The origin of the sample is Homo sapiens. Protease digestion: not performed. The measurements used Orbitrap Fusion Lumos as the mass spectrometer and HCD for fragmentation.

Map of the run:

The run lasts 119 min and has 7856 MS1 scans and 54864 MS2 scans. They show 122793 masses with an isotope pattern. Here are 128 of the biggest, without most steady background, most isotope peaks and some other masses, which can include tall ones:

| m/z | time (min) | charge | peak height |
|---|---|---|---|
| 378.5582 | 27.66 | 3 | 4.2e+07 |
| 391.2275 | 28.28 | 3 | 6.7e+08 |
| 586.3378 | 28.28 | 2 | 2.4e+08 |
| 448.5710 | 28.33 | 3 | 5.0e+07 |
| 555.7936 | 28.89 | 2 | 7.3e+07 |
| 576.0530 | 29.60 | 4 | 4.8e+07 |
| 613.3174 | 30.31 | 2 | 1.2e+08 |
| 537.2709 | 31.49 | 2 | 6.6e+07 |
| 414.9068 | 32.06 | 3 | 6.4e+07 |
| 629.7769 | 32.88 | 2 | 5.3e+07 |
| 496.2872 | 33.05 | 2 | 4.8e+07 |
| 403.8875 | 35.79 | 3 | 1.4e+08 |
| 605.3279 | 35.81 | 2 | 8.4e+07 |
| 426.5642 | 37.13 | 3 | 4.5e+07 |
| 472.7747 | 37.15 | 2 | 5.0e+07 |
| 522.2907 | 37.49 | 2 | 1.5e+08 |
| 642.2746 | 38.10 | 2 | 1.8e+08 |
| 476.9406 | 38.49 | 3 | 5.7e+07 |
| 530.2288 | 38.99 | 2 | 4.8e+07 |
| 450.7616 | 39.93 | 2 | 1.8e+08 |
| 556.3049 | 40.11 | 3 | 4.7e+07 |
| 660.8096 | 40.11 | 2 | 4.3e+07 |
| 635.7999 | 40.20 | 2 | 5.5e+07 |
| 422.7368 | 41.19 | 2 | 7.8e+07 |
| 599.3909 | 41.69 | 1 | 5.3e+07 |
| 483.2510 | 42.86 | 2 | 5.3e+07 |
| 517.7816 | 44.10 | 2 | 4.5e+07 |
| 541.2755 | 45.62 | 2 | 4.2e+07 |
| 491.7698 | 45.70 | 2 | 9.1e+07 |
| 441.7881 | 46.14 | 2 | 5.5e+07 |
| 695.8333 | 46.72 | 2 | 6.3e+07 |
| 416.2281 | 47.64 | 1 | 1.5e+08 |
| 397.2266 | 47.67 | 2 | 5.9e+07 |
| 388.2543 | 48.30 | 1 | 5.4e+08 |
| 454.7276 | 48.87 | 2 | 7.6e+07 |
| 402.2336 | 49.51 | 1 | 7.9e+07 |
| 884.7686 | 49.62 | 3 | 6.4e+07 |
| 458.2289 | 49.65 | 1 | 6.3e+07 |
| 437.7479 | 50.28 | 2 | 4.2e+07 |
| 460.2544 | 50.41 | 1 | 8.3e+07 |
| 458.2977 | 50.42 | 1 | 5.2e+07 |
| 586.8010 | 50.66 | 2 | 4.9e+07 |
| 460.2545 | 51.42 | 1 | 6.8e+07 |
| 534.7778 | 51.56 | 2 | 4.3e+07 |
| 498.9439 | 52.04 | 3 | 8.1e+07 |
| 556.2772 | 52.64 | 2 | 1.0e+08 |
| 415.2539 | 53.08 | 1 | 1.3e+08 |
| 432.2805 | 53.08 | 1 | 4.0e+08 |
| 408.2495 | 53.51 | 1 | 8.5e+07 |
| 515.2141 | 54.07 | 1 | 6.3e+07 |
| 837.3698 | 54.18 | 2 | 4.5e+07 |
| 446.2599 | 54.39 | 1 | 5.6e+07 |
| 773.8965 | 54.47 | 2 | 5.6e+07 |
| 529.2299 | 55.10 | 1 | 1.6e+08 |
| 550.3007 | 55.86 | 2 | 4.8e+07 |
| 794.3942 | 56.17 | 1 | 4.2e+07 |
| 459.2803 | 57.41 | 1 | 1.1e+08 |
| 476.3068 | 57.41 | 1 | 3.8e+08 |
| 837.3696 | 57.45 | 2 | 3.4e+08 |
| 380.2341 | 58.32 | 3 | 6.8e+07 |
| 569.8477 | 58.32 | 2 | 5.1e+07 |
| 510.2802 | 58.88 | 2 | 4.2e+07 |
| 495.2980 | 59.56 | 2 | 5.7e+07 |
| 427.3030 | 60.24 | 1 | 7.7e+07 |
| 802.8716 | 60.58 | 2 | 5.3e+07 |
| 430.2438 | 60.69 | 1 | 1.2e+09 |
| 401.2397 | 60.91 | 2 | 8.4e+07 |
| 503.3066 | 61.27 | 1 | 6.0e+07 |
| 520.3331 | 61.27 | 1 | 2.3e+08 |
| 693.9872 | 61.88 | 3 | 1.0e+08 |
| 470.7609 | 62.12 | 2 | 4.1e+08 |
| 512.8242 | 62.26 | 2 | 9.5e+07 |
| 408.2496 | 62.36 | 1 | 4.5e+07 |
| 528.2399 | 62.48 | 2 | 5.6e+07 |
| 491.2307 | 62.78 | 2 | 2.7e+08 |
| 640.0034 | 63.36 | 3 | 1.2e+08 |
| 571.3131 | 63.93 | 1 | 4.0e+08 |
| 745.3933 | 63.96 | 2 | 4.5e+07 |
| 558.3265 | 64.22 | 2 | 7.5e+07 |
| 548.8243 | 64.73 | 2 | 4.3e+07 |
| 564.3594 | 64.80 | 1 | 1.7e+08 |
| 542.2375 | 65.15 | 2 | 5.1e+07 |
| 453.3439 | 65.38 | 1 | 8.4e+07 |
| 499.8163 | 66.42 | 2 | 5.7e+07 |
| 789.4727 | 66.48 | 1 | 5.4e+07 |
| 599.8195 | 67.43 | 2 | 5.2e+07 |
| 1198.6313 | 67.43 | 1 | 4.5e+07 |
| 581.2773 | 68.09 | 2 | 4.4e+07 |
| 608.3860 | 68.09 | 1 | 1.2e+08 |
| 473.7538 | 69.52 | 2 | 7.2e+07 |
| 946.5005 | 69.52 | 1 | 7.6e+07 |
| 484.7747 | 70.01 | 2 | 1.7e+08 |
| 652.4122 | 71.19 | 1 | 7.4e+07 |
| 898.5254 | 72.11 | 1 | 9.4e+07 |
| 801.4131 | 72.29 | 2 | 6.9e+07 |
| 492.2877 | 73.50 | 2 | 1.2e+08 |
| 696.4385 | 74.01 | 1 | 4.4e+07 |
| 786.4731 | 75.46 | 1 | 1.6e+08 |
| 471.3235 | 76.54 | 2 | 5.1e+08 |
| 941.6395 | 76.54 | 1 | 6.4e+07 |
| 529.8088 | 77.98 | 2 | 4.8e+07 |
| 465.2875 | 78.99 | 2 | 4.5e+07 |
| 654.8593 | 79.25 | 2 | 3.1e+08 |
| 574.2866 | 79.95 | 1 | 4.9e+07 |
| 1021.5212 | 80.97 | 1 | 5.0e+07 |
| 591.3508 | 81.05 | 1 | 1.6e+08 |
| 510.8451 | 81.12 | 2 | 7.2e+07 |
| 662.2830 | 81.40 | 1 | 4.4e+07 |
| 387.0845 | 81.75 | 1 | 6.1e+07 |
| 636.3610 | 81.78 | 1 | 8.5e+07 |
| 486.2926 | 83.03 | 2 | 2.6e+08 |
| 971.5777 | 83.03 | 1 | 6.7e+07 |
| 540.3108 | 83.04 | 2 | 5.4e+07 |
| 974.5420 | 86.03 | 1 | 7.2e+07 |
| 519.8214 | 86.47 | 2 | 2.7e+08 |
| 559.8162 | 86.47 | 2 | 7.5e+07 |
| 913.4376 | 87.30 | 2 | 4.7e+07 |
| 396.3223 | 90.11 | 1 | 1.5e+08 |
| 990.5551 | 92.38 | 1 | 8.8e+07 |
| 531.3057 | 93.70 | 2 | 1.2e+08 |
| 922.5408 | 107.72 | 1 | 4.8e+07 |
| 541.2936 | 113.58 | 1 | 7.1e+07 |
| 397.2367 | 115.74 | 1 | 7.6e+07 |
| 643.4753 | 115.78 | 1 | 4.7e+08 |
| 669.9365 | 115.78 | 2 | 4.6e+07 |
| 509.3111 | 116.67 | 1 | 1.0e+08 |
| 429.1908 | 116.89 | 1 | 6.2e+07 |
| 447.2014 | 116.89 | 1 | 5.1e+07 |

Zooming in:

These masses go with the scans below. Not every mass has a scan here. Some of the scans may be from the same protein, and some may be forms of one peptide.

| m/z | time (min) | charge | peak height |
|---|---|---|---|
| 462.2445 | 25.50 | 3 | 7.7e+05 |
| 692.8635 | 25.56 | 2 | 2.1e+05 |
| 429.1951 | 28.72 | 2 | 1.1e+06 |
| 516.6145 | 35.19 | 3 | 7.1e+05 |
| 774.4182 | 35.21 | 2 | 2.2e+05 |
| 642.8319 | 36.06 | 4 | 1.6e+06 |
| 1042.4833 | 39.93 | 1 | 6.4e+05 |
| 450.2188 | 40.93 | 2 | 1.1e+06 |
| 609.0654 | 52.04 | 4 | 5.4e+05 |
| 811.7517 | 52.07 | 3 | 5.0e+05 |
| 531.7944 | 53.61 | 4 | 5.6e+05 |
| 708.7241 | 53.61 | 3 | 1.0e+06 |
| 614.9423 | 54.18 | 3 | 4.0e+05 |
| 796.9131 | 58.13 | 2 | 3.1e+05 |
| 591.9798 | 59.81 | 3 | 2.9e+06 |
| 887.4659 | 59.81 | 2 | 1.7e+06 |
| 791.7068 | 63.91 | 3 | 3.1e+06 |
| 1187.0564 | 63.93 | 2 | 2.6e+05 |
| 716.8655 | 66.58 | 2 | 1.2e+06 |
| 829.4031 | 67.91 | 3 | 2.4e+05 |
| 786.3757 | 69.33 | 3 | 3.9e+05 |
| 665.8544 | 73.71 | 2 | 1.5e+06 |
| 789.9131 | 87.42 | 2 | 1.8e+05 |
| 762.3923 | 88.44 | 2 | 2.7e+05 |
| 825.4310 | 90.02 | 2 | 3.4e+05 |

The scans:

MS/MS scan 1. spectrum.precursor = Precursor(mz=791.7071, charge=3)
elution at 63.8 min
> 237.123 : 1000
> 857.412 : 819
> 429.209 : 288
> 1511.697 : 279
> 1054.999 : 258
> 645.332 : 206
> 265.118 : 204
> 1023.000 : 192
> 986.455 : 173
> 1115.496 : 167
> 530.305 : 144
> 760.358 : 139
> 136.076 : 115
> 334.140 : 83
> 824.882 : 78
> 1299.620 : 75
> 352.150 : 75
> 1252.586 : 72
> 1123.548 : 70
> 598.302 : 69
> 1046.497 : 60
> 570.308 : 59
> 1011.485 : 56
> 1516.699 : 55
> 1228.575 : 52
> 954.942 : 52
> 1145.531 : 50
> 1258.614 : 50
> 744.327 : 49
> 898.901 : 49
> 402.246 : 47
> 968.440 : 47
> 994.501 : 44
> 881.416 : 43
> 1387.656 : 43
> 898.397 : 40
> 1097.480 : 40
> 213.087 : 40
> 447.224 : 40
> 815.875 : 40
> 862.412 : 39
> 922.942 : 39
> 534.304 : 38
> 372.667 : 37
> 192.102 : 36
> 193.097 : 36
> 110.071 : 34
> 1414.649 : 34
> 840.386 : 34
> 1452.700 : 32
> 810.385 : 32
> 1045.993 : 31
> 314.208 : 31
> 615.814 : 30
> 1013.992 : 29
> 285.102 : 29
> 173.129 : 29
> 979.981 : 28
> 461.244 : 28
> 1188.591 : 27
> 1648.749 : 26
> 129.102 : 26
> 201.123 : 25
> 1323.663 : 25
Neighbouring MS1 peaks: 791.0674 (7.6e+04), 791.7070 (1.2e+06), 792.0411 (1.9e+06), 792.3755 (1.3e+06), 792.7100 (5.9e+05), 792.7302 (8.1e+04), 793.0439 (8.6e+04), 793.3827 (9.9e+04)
Assigned peaks:
402.246: y3
530.305: y4
645.332: y5
760.358: y6
857.412: y7
429.209: y7 2+
986.455: y8
1115.496: y9
1228.575: y10
1299.620: y11
1414.649: y12
1511.697: y13
1648.749: y14
824.882: y14 2+
898.397: y15 2+
954.942: y16 2+
1011.485: y17 2+
1054.999: y18 2+
265.118: b2
352.150: b3
862.412: b7
1145.531: b10
1258.614: b11
1387.656: b12
1516.699: b13
840.386: y7-NH3
968.440: y8-H2O
1097.480: y9-H2O
815.875: y14-H2O 2+
922.942: y16-CH4SO 2+
1023.000: y18-CH4SO 2+
1045.993: y18-H2O 2+
334.140: b3-H2O
447.224: b4-H2O
1323.663: b12-CH4SO
1452.700: b13-CH4SO
237.123: a2
173.129: int(SL-CO)
201.123: int(SL)
213.087: int(PD)
285.102: int(M(+15.99)H)
314.208: int(SLL)
461.244: int(SLLM(+15.99))
110.071: imm(H)
136.076: imm(Y)
898.901: y15 2+ 13C
1046.497: y18-H2O 2+ 13C
Hits: {"TYSLLM(+15.99)HPDALEEPDDQNRI": "99%"}
From: Low affinity immunoglobulin gamma Fc region receptor II-b (FCGR2B, P31994)

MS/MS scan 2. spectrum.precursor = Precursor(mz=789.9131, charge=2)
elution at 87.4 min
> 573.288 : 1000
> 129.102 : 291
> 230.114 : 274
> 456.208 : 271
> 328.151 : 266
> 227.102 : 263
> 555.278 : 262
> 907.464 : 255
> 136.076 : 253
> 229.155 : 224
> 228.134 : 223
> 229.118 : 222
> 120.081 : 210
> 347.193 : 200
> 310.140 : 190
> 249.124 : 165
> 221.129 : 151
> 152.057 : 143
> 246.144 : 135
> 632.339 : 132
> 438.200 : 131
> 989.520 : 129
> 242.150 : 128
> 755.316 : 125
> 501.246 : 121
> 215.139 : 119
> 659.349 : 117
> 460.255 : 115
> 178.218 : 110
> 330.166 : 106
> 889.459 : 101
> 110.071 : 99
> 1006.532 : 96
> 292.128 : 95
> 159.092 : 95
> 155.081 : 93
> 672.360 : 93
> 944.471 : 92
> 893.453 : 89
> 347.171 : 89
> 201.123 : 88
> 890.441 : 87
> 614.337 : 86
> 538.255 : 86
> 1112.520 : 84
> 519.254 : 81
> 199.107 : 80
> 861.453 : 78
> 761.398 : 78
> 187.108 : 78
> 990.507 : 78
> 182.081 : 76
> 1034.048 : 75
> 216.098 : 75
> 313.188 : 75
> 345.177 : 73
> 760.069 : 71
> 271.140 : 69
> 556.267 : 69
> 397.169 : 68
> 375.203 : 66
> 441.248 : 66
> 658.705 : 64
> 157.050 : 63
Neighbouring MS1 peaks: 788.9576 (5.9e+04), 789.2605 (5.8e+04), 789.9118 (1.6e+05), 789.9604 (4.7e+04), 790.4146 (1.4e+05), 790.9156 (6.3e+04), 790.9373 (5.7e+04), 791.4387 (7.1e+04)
Assigned peaks:
246.144: y2
347.193: y3
573.288: y5
672.360: y6
249.124: b2
519.254: b5
632.339: b6
907.464: b8
1006.532: b9
228.134: y2-H2O
229.118: y2-NH3
330.166: y3-NH3
555.278: y5-H2O
556.267: y5-NH3
501.246: b5-H2O
614.337: b6-H2O
889.459: b8-H2O
890.441: b8-NH3
989.520: b9-NH3
221.129: a2
199.107: int(PE-CO)
227.102: int(PE)
230.114: int(TQ)
242.150: int(LQ)
271.140: int(AQA)
310.140: int(PET-H2O)
313.188: int(QAL)
328.151: int(PET)
347.171: int(FAQ)
375.203: int(QFV)
441.248: int(QALQ)
456.208: int(PETQ)
460.255: int(ALQF)
120.081: imm(F)
Hits: {"TFAQALQFVPETQV": "99%"}
From: Cytochrome b-c1 complex subunit 1, mitochondrial (UQCRC1, P31930)

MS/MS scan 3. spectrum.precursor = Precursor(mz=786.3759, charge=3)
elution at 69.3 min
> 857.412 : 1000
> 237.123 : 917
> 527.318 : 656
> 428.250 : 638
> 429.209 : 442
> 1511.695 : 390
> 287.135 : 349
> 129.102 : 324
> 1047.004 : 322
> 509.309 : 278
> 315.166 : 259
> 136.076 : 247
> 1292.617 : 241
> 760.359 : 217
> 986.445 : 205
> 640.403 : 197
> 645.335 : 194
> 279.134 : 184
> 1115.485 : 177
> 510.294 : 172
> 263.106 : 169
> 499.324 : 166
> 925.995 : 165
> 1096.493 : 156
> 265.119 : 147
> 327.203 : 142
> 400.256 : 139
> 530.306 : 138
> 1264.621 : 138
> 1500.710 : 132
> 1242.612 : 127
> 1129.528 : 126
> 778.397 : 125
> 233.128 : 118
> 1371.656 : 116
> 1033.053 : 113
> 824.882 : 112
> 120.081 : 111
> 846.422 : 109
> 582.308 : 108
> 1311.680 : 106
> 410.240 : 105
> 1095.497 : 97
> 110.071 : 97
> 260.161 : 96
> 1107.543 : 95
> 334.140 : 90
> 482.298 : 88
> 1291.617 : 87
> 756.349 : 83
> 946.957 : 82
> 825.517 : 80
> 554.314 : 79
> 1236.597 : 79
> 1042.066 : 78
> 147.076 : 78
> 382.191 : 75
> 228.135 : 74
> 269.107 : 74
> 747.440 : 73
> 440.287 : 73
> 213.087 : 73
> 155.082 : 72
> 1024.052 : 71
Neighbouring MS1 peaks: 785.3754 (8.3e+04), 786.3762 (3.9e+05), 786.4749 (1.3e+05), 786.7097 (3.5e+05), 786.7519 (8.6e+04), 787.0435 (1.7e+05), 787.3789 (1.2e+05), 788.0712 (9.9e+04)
Against scan 1, the neutral mass is about 15.99 Da lighter. The peaks in common include that scan's y5, y6, y7, y7 2+, y8, y9, y13 and y14 2+. Moved by the same mass: scan 1's b7 to 846.422, b10 to 1129.528, b11 to 1242.612, b12 to 1371.656, b13 to 1500.710.
Assigned peaks:
530.306: y4
645.335: y5
760.359: y6
857.412: y7
429.209: y7 2+
986.445: y8
1115.485: y9
1511.695: y13
756.349: y13 2+
824.882: y14 2+
946.957: y16 2+
1047.004: y18 2+
265.119: b2
846.422: b7
1129.528: b10
1242.612: b11
1371.656: b12
1500.710: b13
334.140: b3-H2O
237.123: a2
213.087: int(PD)
269.107: int(MH)
382.191: int(LMH)
110.071: imm(H)
136.076: imm(Y)
Hits: {"TYSLLMHPDALEEPDDQNRI": "99%"}
From: Low affinity immunoglobulin gamma Fc region receptor II-b (FCGR2B, P31994)

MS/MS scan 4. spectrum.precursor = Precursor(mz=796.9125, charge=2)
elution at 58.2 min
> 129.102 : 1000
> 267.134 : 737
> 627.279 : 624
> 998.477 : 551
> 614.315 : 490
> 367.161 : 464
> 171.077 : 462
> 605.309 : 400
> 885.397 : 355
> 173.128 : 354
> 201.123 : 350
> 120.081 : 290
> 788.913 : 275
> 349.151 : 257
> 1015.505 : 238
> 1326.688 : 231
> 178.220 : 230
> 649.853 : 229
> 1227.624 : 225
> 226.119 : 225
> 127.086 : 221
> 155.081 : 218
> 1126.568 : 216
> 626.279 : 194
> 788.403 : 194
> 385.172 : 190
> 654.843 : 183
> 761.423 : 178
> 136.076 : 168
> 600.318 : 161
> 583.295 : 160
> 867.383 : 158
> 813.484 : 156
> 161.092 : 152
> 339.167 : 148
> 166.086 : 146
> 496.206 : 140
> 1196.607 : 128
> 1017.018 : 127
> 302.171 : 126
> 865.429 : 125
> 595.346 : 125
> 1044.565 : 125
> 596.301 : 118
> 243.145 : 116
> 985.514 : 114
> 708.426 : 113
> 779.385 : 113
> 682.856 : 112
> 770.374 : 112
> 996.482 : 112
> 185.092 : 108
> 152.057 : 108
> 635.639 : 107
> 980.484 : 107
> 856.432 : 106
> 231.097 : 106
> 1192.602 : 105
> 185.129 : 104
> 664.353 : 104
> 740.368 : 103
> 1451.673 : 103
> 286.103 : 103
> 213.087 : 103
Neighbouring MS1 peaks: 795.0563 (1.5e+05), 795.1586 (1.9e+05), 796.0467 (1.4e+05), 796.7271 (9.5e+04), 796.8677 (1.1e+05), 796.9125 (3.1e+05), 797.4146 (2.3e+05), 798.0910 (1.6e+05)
Assigned peaks:
166.086: y1
267.134: y2
595.346: y5
708.426: y6
385.172: b4
885.397: b8
998.477: b9
1126.568: b10
1227.624: b11
614.315: b11 2+
1326.688: b12
367.161: b4-H2O
496.206: b5-H2O
867.383: b8-H2O
605.309: b11-H2O 2+
654.843: b12-H2O 2+
155.081: a2
788.403: precursor-NH3 2+
302.171: int(TVT)
120.081: imm(F)
Hits: {"(-17.03)-QATTENKELKTVTF": "99%"}
From: Delta(3,5)-Delta(2,4)-dienoyl-CoA isomerase, mitochondrial (ECH1, Q13011)

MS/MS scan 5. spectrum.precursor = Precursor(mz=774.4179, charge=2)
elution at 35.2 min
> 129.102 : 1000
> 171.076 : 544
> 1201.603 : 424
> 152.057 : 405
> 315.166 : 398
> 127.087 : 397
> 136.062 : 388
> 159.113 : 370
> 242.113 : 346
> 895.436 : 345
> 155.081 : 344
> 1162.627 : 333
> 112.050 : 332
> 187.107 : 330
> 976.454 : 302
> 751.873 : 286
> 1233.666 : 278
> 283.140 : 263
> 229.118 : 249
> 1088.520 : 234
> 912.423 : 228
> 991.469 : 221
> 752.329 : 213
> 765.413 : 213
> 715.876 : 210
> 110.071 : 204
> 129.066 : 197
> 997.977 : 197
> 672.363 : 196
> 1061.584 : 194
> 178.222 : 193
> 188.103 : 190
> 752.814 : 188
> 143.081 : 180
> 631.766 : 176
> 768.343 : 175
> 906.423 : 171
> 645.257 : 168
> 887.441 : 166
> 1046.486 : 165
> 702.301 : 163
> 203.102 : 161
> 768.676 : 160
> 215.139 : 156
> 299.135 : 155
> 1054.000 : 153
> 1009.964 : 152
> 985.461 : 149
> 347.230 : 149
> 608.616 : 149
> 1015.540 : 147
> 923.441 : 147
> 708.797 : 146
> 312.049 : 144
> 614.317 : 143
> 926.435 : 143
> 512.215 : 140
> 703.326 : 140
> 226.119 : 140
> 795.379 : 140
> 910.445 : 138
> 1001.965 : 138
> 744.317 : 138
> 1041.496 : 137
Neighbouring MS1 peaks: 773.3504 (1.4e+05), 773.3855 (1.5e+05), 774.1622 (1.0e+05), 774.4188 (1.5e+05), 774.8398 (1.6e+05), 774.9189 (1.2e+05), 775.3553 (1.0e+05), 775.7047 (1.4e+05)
Assigned peaks:
347.230: y3
1061.584: y9
1162.627: y10
1233.666: y11
187.107: b2
315.166: b3
1088.520: b10
1201.603: b11
715.876: b13 2+
672.363: y12-H2O 2+
159.113: a2
765.413: precursor-H2O 2+
Hits: {"SVQATTENKELKTV": "99%"}
From: Delta(3,5)-Delta(2,4)-dienoyl-CoA isomerase, mitochondrial (ECH1, Q13011)

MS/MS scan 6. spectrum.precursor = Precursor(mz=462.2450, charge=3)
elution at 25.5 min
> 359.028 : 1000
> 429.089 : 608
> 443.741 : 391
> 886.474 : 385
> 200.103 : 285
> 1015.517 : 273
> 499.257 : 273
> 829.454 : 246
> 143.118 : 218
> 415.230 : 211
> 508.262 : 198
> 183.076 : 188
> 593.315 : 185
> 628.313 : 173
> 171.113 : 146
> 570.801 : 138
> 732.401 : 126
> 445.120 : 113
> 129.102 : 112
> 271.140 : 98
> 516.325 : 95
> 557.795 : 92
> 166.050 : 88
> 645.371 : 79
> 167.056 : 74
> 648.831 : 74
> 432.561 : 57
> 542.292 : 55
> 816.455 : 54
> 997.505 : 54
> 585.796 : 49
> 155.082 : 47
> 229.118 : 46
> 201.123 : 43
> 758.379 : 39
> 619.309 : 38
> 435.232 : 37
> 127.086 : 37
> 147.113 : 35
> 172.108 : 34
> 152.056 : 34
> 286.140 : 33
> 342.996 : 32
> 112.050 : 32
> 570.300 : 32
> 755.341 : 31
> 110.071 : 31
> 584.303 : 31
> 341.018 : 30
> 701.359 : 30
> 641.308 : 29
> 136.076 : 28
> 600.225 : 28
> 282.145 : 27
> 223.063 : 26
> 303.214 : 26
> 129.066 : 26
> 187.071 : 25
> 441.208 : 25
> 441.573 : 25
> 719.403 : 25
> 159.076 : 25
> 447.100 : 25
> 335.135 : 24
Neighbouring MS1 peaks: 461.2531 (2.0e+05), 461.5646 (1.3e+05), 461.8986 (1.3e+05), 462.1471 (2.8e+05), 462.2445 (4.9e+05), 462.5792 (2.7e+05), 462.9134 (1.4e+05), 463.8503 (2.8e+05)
Assigned peaks:
147.113: y1
303.214: y2
516.325: y4
645.371: y5
732.401: y6
829.454: y7
415.230: y7 2+
886.474: y8
443.741: y8 2+
1015.517: y9
508.262: y9 2+
557.795: y10 2+
593.315: y11 2+
200.103: b2
271.140: b3
129.102: y1-H2O
435.232: y8-NH3 2+
997.505: y9-H2O
648.831: y12-NH3 2+
183.076: b2-NH3
172.108: a2
127.086: int(GP-CO)
143.118: int(AV-CO)
155.082: int(GP)
159.076: int(EG-CO)
171.113: int(AV)
187.071: int(EG)
201.123: int(VE-CO)
229.118: int(VE)
286.140: int(VEG)
Hits: {"AQAVEGPSENVRK": "99%"}
From: Cytochrome b-c1 complex subunit 1, mitochondrial (UQCRC1, P31930)

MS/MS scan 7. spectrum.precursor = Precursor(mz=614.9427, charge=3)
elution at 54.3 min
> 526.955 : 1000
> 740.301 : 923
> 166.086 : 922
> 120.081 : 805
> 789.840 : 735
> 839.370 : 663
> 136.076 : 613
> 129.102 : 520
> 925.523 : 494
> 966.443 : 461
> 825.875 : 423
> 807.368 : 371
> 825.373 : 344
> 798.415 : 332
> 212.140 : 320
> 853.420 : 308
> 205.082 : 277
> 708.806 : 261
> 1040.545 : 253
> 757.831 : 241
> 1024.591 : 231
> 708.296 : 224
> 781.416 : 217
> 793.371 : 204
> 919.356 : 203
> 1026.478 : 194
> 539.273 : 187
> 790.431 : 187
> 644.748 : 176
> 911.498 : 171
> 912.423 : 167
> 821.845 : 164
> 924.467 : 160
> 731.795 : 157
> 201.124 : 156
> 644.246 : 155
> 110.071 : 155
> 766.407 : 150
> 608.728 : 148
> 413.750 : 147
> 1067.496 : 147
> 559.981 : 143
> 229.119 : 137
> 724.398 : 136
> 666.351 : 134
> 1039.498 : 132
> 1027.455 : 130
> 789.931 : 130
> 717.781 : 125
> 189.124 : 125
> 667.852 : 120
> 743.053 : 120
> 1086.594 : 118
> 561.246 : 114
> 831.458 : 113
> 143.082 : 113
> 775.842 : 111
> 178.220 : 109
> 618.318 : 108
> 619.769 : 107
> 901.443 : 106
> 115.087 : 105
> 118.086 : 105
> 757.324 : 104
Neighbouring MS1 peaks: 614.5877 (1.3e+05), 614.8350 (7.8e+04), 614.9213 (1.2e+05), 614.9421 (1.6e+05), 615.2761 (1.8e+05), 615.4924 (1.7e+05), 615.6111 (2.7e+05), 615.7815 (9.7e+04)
Assigned peaks:
166.086: y1
853.420: y7
924.467: y8
1039.498: y9
561.246: b4
919.356: b7
740.301: b12 2+
789.840: b13 2+
839.370: b14 2+
618.318: y5-NH3
731.795: b12-NH3 2+
120.081: imm(F)
Hits: {"REM(+15.99)QENDASMRDVVF": "99%"}
From: Cytochrome b-c1 complex subunit 1, mitochondrial (UQCRC1, P31930)

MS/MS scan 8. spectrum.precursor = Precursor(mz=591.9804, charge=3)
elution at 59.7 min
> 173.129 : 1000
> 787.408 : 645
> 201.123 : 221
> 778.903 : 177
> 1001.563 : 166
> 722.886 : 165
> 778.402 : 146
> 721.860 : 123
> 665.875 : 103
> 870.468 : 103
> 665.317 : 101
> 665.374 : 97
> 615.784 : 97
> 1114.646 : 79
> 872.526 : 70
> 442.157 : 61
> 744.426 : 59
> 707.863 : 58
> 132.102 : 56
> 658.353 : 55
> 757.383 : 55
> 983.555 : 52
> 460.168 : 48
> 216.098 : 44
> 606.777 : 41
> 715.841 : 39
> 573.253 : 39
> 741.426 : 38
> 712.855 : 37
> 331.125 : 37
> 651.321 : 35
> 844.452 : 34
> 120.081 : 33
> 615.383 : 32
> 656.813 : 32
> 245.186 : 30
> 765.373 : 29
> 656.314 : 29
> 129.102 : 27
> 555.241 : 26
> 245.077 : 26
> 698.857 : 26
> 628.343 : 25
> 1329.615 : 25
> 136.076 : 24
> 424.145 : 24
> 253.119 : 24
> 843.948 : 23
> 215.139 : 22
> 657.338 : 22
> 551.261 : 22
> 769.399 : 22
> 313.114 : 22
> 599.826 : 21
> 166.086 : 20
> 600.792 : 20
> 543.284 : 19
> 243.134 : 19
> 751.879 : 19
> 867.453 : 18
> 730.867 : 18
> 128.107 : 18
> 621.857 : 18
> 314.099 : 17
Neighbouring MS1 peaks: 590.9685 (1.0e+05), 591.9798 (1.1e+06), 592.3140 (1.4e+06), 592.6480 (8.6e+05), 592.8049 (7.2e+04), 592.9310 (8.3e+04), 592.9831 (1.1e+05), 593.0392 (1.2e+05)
Assigned peaks:
132.102: y1
245.186: y2
615.383: y5
744.426: y6
872.526: y7
1001.563: y8
1114.646: y9
621.857: y10 2+
665.374: y11 2+
722.886: y12 2+
787.408: y13 2+
843.948: y14 2+
201.123: b2
715.841: b12 2+
765.373: b13 2+
983.555: y8-H2O
778.402: y13-H2O 2+
173.129: a2
215.139: int(LE-CO)
216.098: int(SQ)
243.134: int(LE)
245.077: int(ED)
313.114: int(DSQ-H2O)
331.125: int(DSQ)
460.168: int(EDSQ)
665.875: y11 2+ 13C
778.903: y13-H2O 2+ 13C
844.452: y14 2+ 13C
Hits: {"SLEDSQIEKERDVIL": "99%"}
From: Cytochrome b-c1 complex subunit 1, mitochondrial (UQCRC1, P31930)

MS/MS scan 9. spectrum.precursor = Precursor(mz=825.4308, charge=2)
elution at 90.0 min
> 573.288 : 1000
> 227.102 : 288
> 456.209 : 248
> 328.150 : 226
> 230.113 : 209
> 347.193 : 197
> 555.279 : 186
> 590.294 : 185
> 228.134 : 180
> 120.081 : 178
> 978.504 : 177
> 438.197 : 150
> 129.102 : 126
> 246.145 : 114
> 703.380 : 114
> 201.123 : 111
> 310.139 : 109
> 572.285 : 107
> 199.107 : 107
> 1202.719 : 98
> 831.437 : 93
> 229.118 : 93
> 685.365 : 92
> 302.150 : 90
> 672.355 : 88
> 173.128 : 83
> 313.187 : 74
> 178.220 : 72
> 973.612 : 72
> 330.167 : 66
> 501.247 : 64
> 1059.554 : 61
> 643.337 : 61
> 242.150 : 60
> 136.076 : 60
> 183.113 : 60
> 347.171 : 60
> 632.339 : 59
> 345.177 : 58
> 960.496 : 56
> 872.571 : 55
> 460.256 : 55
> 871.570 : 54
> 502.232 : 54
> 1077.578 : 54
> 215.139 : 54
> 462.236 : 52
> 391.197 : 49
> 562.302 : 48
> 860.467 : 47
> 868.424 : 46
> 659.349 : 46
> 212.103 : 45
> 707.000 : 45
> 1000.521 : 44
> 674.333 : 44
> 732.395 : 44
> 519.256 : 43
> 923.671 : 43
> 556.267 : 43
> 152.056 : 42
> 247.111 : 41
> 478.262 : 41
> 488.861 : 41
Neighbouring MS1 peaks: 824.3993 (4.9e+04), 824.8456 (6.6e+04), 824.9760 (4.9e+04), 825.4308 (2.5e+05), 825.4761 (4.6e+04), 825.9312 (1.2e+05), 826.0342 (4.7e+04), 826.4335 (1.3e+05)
Compared with scan 2, the neutral mass is about 71.04 Da heavier. Shared peaks include that scan's y2, y3, y5 and y6. Moved by the same mass: that scan's b5 to 590.294 (b6 here), b6 to 703.380 (b7 here), b8 to 978.504 (b9 here), b9 to 1077.578 (b10 here).
Assigned peaks:
246.145: y2
347.193: y3
573.288: y5
672.355: y6
391.197: b4
519.256: b5
590.294: b6
703.380: b7
831.437: b8
978.504: b9
1077.578: b10
228.134: y2-H2O
229.118: y2-NH3
330.167: y3-NH3
555.279: y5-H2O
556.267: y5-NH3
302.150: b3-H2O
501.247: b5-H2O
502.232: b5-NH3
572.285: b6-H2O
685.365: b7-H2O
960.496: b9-H2O
1059.554: b10-H2O
562.302: a6
199.107: int(PE-CO)
212.103: int(TQ-H2O)
227.102: int(PE)
230.113: int(TQ)
242.150: int(LQ)
310.139: int(PET-H2O)
313.187: int(QAL)
328.150: int(PET)
347.171: int(FAQ)
456.209: int(PETQ)
460.256: int(ALQF)
120.081: imm(F)
Hits: {"ATFAQALQFVPETQV": "99%"}
From: Cytochrome b-c1 complex subunit 1, mitochondrial (UQCRC1, P31930)

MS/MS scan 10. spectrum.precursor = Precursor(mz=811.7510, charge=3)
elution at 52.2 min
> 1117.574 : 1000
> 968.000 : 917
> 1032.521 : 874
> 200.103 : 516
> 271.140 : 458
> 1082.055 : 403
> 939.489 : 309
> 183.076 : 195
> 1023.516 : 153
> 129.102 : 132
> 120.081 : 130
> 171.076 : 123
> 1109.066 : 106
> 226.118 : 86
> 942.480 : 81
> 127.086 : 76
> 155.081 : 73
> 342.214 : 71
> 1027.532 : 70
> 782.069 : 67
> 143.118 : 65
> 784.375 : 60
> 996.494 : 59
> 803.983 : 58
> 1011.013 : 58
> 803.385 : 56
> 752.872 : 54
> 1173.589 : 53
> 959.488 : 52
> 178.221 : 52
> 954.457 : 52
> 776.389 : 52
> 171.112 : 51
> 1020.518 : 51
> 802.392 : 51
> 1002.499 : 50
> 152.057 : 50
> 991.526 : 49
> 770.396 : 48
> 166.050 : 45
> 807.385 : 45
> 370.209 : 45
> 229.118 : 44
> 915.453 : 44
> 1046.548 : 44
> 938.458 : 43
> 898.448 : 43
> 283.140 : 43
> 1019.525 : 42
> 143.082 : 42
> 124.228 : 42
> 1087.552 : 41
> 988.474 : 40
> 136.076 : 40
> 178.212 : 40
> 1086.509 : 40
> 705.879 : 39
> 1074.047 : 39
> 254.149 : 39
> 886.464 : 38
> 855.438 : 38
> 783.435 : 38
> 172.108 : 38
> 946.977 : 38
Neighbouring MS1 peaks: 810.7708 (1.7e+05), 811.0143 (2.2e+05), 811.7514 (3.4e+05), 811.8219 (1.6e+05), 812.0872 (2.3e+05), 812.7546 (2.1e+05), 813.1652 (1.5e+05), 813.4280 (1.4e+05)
Relative to scan 6, this peptide measures about 1048.52 Da heavier. Recurring here: scan 6's b2 and b3. Shifted by that mass, divided by the ion's charge: scan 6's y7 2+ to 939.489 (y16 2+ here), y8 2+ to 968.000 (y17 2+ here), y9 2+ to 1032.521 (y18 2+ here), y10 2+ to 1082.055 (y19 2+ here), y11 2+ to 1117.574 (y20 2+ here).
Assigned peaks:
954.457: y8
939.489: y16 2+
968.000: y17 2+
1032.521: y18 2+
1082.055: y19 2+
1117.574: y20 2+
200.103: b2
271.140: b3
370.209: b4
959.488: y17-NH3 2+
1023.516: y18-H2O 2+
1109.066: y20-NH3 2+
183.076: b2-NH3
172.108: a2
342.214: a4
127.086: int(GP-CO)
143.118: int(AV-CO)
155.081: int(GP)
171.112: int(AV)
229.118: int(VE)
136.076: imm(Y)
Hits: {"AQAVEGPSENVRKLSRADLTEY": "90%"}
From: Cytochrome b-c1 complex subunit 1, mitochondrial (UQCRC1, P31930)

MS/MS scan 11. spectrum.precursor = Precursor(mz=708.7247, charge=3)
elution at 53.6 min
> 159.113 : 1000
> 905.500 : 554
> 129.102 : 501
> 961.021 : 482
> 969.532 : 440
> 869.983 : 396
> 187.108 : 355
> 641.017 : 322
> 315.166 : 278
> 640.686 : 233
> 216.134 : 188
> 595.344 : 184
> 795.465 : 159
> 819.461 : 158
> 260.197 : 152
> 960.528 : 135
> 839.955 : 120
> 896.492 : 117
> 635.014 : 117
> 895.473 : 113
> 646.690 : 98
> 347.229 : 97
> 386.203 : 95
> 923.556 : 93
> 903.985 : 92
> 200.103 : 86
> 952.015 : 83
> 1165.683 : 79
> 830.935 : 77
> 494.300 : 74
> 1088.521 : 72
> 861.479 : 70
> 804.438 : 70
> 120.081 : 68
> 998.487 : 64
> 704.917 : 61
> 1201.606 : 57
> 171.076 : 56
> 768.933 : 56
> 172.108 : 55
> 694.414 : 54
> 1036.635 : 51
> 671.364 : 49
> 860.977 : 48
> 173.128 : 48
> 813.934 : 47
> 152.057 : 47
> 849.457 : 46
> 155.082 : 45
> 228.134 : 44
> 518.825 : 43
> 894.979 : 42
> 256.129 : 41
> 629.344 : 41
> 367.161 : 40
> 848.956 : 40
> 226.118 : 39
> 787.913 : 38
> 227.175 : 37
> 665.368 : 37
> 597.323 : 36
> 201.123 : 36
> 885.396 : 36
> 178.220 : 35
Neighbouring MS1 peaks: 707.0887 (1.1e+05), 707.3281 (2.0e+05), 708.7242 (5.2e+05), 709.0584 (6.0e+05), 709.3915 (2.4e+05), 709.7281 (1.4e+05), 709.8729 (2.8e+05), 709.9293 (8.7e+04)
Relative to scan 5, the neutral mass is about 576.33 Da heavier. Shared peaks include that scan's b2, b3, b10 and b11. Shifted by that mass: that scan's y3 to 923.556 (y8 here).
Assigned peaks:
260.197: y2
347.229: y3
494.300: y4
595.344: y5
694.414: y6
795.465: y7
923.556: y8
1036.635: y9
518.825: y9 2+
1165.683: y10
768.933: y13 2+
819.461: y14 2+
869.983: y15 2+
905.500: y16 2+
969.532: y17 2+
646.690: y17 3+
187.108: b2
315.166: b3
386.203: b4
1088.521: b10
1201.606: b11
860.977: y15-H2O 2+
896.492: y16-H2O 2+
960.528: y17-H2O 2+
961.021: y17-NH3 2+
159.113: a2
172.108: int(QA-CO)
173.128: int(TV-CO)
200.103: int(QA)
201.123: int(TV)
216.134: int(SK)
228.134: int(VQ)
120.081: imm(F)
861.479: y15-H2O 2+ 13C
Hits: {"SVQATTENKELKTVTFSKL": "99%"}
From: Delta(3,5)-Delta(2,4)-dienoyl-CoA isomerase, mitochondrial (ECH1, Q13011)

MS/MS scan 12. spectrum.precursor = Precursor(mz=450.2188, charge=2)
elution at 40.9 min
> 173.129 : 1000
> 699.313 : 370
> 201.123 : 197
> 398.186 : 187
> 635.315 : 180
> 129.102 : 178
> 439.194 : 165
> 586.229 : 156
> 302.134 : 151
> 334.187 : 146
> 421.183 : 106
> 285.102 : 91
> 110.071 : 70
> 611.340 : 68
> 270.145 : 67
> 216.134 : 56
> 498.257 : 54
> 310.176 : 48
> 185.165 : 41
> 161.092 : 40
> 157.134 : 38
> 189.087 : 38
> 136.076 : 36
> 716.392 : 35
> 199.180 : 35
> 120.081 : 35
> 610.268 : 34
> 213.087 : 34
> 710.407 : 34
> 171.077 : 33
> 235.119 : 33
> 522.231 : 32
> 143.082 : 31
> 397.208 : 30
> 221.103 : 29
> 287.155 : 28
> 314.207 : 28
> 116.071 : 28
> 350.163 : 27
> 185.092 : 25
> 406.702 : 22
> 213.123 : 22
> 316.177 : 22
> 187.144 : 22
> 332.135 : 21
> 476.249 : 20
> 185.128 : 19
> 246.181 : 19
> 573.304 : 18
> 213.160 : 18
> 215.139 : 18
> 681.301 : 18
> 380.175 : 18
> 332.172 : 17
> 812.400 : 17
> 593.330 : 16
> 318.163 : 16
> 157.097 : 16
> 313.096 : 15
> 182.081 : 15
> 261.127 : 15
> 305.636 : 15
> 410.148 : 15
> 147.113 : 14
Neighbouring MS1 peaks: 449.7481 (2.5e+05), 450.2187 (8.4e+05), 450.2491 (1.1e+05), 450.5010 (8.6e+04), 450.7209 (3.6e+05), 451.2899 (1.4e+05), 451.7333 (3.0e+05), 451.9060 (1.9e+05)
Assigned peaks:
302.134: y3
439.194: y4
586.229: y5
699.313: y6
350.163: y6 2+
812.400: y7
406.702: y7 2+
201.123: b2
314.207: b3
421.183: y4-H2O
522.231: y5-CH4SO
635.315: y6-CH4SO
681.301: y6-H2O
318.163: y6-CH4SO 2+
173.129: a2
185.092: int(PD-CO)
213.087: int(PD)
235.119: int(HP)
261.127: int(LM(+15.99))
285.102: int(M(+15.99)H)
398.186: int(LM(+15.99)H)
110.071: imm(H)
Hits: {"SLLM(+15.99)HPDA": "99%"}
From: Low affinity immunoglobulin gamma Fc region receptor II-b (FCGR2B, P31994)

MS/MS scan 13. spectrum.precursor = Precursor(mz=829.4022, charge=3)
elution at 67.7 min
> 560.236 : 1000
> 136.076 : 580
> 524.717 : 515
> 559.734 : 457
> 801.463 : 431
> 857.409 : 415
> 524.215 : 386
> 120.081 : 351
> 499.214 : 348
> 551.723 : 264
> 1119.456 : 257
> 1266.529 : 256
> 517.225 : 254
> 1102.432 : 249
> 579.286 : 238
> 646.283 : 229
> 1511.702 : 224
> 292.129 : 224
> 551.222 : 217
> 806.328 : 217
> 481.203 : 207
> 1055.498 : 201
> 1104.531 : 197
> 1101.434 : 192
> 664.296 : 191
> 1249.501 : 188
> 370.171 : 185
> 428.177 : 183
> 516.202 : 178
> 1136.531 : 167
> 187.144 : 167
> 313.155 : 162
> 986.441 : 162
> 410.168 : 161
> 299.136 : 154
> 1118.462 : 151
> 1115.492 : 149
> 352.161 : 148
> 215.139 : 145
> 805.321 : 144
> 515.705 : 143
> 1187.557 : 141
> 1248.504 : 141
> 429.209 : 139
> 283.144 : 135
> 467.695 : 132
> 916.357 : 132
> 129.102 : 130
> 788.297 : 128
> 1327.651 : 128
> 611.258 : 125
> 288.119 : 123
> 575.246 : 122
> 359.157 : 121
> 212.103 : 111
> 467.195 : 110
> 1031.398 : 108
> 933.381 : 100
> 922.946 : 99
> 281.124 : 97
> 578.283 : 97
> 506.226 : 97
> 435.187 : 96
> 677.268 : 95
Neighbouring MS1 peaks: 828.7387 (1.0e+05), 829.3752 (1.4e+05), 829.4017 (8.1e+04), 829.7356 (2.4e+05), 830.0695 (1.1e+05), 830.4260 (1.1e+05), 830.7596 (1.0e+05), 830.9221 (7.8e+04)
Compared with scan 1, this peptide measures about 113.09 Da heavier. The peaks in common include that scan's y7, y7 2+, y8, y9 and y13.
Assigned peaks:
857.409: y7
429.209: y7 2+
986.441: y8
1115.492: y9
1511.702: y13
1136.531: y19 2+
215.139: b2
1104.531: y19-CH4SO 2+
187.144: a2
136.076: imm(Y)
Hits: {"ITYSLLM(+15.99)HPDALEEPDDQNRI": "90%"}
From: Low affinity immunoglobulin gamma Fc region receptor II-b (FCGR2B, P31994)

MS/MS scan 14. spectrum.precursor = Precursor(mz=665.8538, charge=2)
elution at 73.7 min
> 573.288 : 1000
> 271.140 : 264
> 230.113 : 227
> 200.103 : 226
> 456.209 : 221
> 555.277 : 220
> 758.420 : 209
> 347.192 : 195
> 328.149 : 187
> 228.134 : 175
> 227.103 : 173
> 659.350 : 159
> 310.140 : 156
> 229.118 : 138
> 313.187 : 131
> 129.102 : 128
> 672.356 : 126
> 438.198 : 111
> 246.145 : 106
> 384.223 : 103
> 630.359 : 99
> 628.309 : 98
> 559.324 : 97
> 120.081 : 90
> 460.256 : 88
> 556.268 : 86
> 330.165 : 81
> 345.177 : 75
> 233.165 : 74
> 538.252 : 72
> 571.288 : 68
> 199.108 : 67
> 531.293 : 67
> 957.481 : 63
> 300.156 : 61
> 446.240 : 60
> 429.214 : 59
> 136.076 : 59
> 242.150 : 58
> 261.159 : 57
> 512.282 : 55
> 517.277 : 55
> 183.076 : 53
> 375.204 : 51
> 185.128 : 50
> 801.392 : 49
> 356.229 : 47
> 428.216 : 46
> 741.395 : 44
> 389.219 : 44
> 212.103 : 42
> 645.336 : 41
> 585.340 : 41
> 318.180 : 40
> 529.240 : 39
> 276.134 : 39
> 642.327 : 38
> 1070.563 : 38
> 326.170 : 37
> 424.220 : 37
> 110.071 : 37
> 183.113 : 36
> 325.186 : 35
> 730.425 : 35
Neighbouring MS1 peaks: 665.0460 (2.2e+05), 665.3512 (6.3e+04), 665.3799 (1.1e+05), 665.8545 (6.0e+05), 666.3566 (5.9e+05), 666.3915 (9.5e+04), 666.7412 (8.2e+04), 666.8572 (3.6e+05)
Against scan 2, the neutral mass is about 248.12 Da lighter. Shared peaks include scan 2's y2, y3, y5 and y6. Shifted by that mass: that scan's b5 to 271.140 (b3 here), b6 to 384.223 (b4 here), b8 to 659.350 (b6 here), b9 to 758.420 (b7 here).
Assigned peaks:
246.145: y2
347.192: y3
573.288: y5
672.356: y6
200.103: b2
271.140: b3
384.223: b4
512.282: b5
659.350: b6
758.420: b7
228.134: y2-H2O
229.118: y2-NH3
330.165: y3-NH3
555.277: y5-H2O
183.076: b2-NH3
642.327: b6-NH3
741.395: b7-NH3
356.229: a4
730.425: a7
185.128: int(AL)
199.108: int(PE-CO)
212.103: int(TQ-H2O)
227.103: int(PE)
230.113: int(TQ)
242.150: int(LQ)
276.134: int(QF)
310.140: int(PET-H2O)
313.187: int(QAL)
326.170: int(VPE)
328.149: int(PET)
375.204: int(QFV)
389.219: int(LQF)
456.209: int(PETQ)
460.256: int(ALQF)
120.081: imm(F)
Hits: {"AQALQFVPETQV": "99%"}
From: Cytochrome b-c1 complex subunit 1, mitochondrial (UQCRC1, P31930)

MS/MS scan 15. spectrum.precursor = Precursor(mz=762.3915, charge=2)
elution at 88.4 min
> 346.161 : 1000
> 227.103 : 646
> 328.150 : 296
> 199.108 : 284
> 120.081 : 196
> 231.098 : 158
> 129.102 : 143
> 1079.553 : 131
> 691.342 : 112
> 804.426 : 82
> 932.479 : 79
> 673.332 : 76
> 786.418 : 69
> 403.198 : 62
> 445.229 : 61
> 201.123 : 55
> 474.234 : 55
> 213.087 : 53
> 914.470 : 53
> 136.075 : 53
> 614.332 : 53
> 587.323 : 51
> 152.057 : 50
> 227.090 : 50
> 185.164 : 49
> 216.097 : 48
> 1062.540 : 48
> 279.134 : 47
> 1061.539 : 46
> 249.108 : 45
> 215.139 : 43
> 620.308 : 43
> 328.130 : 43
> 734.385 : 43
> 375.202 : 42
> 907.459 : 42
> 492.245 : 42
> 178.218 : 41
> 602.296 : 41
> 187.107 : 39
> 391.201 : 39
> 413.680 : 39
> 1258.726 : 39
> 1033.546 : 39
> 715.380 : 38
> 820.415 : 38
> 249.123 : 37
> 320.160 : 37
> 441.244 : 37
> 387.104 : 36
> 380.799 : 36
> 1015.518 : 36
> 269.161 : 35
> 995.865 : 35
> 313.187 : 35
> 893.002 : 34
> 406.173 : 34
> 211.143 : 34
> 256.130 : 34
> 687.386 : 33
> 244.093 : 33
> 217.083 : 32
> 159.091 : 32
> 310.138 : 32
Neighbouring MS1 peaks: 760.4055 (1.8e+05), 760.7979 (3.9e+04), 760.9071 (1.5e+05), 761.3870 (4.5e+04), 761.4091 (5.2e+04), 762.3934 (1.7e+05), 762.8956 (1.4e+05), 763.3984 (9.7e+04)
Assigned peaks:
249.108: y2
346.161: y3
445.229: y4
492.245: b5
620.308: b6
691.342: b7
804.426: b8
932.479: b9
1079.553: b10
231.098: y2-H2O
328.150: y3-H2O
1015.518: y9-NH3
256.130: b3-H2O
403.198: b4-H2O
474.234: b5-H2O
602.296: b6-H2O
673.332: b7-H2O
786.418: b8-H2O
914.470: b9-H2O
1061.539: b10-H2O
199.108: int(PE-CO)
227.103: int(PE)
249.123: int(TF)
313.187: int(QAL)
320.160: int(ATF)
375.202: int(QFV)
391.201: int(ATFA)
441.244: int(QALQ)
120.081: imm(F)
1062.540: b10-H2O 13C
Hits: {"TATFAQALQFVPET": "99%"}
From: Cytochrome b-c1 complex subunit 1, mitochondrial (UQCRC1, P31930)

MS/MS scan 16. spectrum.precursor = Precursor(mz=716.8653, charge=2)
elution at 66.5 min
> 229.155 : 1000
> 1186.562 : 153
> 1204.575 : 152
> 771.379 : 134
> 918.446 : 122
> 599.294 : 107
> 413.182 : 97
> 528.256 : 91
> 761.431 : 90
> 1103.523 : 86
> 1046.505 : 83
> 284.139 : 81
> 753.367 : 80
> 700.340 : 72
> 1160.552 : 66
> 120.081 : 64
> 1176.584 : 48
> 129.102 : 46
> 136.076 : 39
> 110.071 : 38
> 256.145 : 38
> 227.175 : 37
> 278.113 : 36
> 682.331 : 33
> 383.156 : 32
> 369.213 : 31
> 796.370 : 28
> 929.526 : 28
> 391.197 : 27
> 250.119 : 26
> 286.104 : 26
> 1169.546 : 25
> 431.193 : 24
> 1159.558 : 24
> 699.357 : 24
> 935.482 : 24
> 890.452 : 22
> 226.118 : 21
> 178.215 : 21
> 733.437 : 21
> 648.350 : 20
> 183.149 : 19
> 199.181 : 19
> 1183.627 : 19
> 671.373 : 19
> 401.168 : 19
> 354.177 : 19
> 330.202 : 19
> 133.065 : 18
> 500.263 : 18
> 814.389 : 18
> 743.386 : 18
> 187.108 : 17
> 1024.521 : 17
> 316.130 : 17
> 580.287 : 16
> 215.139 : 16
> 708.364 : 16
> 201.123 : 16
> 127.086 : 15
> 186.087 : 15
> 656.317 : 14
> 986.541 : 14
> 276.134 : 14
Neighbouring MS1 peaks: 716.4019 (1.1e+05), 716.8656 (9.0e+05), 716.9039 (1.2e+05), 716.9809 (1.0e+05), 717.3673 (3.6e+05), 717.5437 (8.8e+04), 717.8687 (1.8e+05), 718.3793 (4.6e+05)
Assigned peaks:
229.155: y2
330.202: y3
278.113: b2
391.197: b3
528.256: b4
599.294: b5
700.340: b6
771.379: b7
918.446: b8
1046.505: b9
1103.523: b10
1204.575: b11
369.213: y4-H2O
1024.521: y10-H2O
682.331: b6-H2O
753.367: b7-H2O
1186.562: b11-H2O
250.119: a2
500.263: a4
743.386: a7
890.452: a8
1176.584: a11
186.087: int(QG)
276.134: int(FQ)
110.071: imm(H)
120.081: imm(F)
136.076: imm(Y)
Hits: {"NYLHATAFQGTPL": "99%"}
From: Cytochrome b-c1 complex subunit 1, mitochondrial (UQCRC1, P31930)

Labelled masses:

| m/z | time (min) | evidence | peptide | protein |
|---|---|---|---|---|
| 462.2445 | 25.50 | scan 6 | AQAVEGPSENVRK | UQCRC1 |
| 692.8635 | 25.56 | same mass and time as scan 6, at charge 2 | AQAVEGPSENVRK | UQCRC1 |
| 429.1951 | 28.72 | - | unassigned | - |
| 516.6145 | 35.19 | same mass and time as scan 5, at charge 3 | SVQATTENKELKTV | ECH1 |
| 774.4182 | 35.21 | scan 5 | SVQATTENKELKTV | ECH1 |
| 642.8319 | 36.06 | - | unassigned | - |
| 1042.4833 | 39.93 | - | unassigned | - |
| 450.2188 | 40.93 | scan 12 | SLLM(+15.99)HPDA | FCGR2B |
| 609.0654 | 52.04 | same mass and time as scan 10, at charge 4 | AQAVEGPSENVRKLSRADLTEY | UQCRC1 |
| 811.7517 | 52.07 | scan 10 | AQAVEGPSENVRKLSRADLTEY | UQCRC1 |
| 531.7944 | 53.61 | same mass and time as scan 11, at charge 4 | SVQATTENKELKTVTFSKL | ECH1 |
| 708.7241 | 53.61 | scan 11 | SVQATTENKELKTVTFSKL | ECH1 |
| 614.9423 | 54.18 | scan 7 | REM(+15.99)QENDASMRDVVF | UQCRC1 |
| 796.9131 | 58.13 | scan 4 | (-17.03)-QATTENKELKTVTF | ECH1 |
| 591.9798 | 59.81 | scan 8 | SLEDSQIEKERDVIL | UQCRC1 |
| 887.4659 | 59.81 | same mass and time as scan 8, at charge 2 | SLEDSQIEKERDVIL | UQCRC1 |
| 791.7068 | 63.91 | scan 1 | TYSLLM(+15.99)HPDALEEPDDQNRI | FCGR2B |
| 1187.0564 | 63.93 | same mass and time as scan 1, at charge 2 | TYSLLM(+15.99)HPDALEEPDDQNRI | FCGR2B |
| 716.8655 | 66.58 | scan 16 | NYLHATAFQGTPL | UQCRC1 |
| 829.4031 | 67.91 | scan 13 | ITYSLLM(+15.99)HPDALEEPDDQNRI | FCGR2B |
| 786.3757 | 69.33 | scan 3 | TYSLLMHPDALEEPDDQNRI | FCGR2B |
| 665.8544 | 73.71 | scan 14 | AQALQFVPETQV | UQCRC1 |
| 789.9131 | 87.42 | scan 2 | TFAQALQFVPETQV | UQCRC1 |
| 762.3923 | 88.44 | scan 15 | TATFAQALQFVPET | UQCRC1 |
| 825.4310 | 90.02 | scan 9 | ATFAQALQFVPETQV | UQCRC1 |

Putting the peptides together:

- Scans 1, 3, 12 and 13: 3 peptides of Low affinity immunoglobulin gamma Fc region receptor II-b (FCGR2B, P31994). These scans cover residues 290-310 of its 310 residues.
- Scans 2, 6, 7, 8, 9, 10, 14, 15 and 16: 9 peptides of Cytochrome b-c1 complex subunit 1, mitochondrial (UQCRC1, P31930). These scans cover residues 35-50 and 155-219 of its 480 residues.
- Scans 4, 5 and 11: 3 peptides of Delta(3,5)-Delta(2,4)-dienoyl-CoA isomerase, mitochondrial (ECH1, Q13011). These scans cover residues 310-328 of its 328 residues.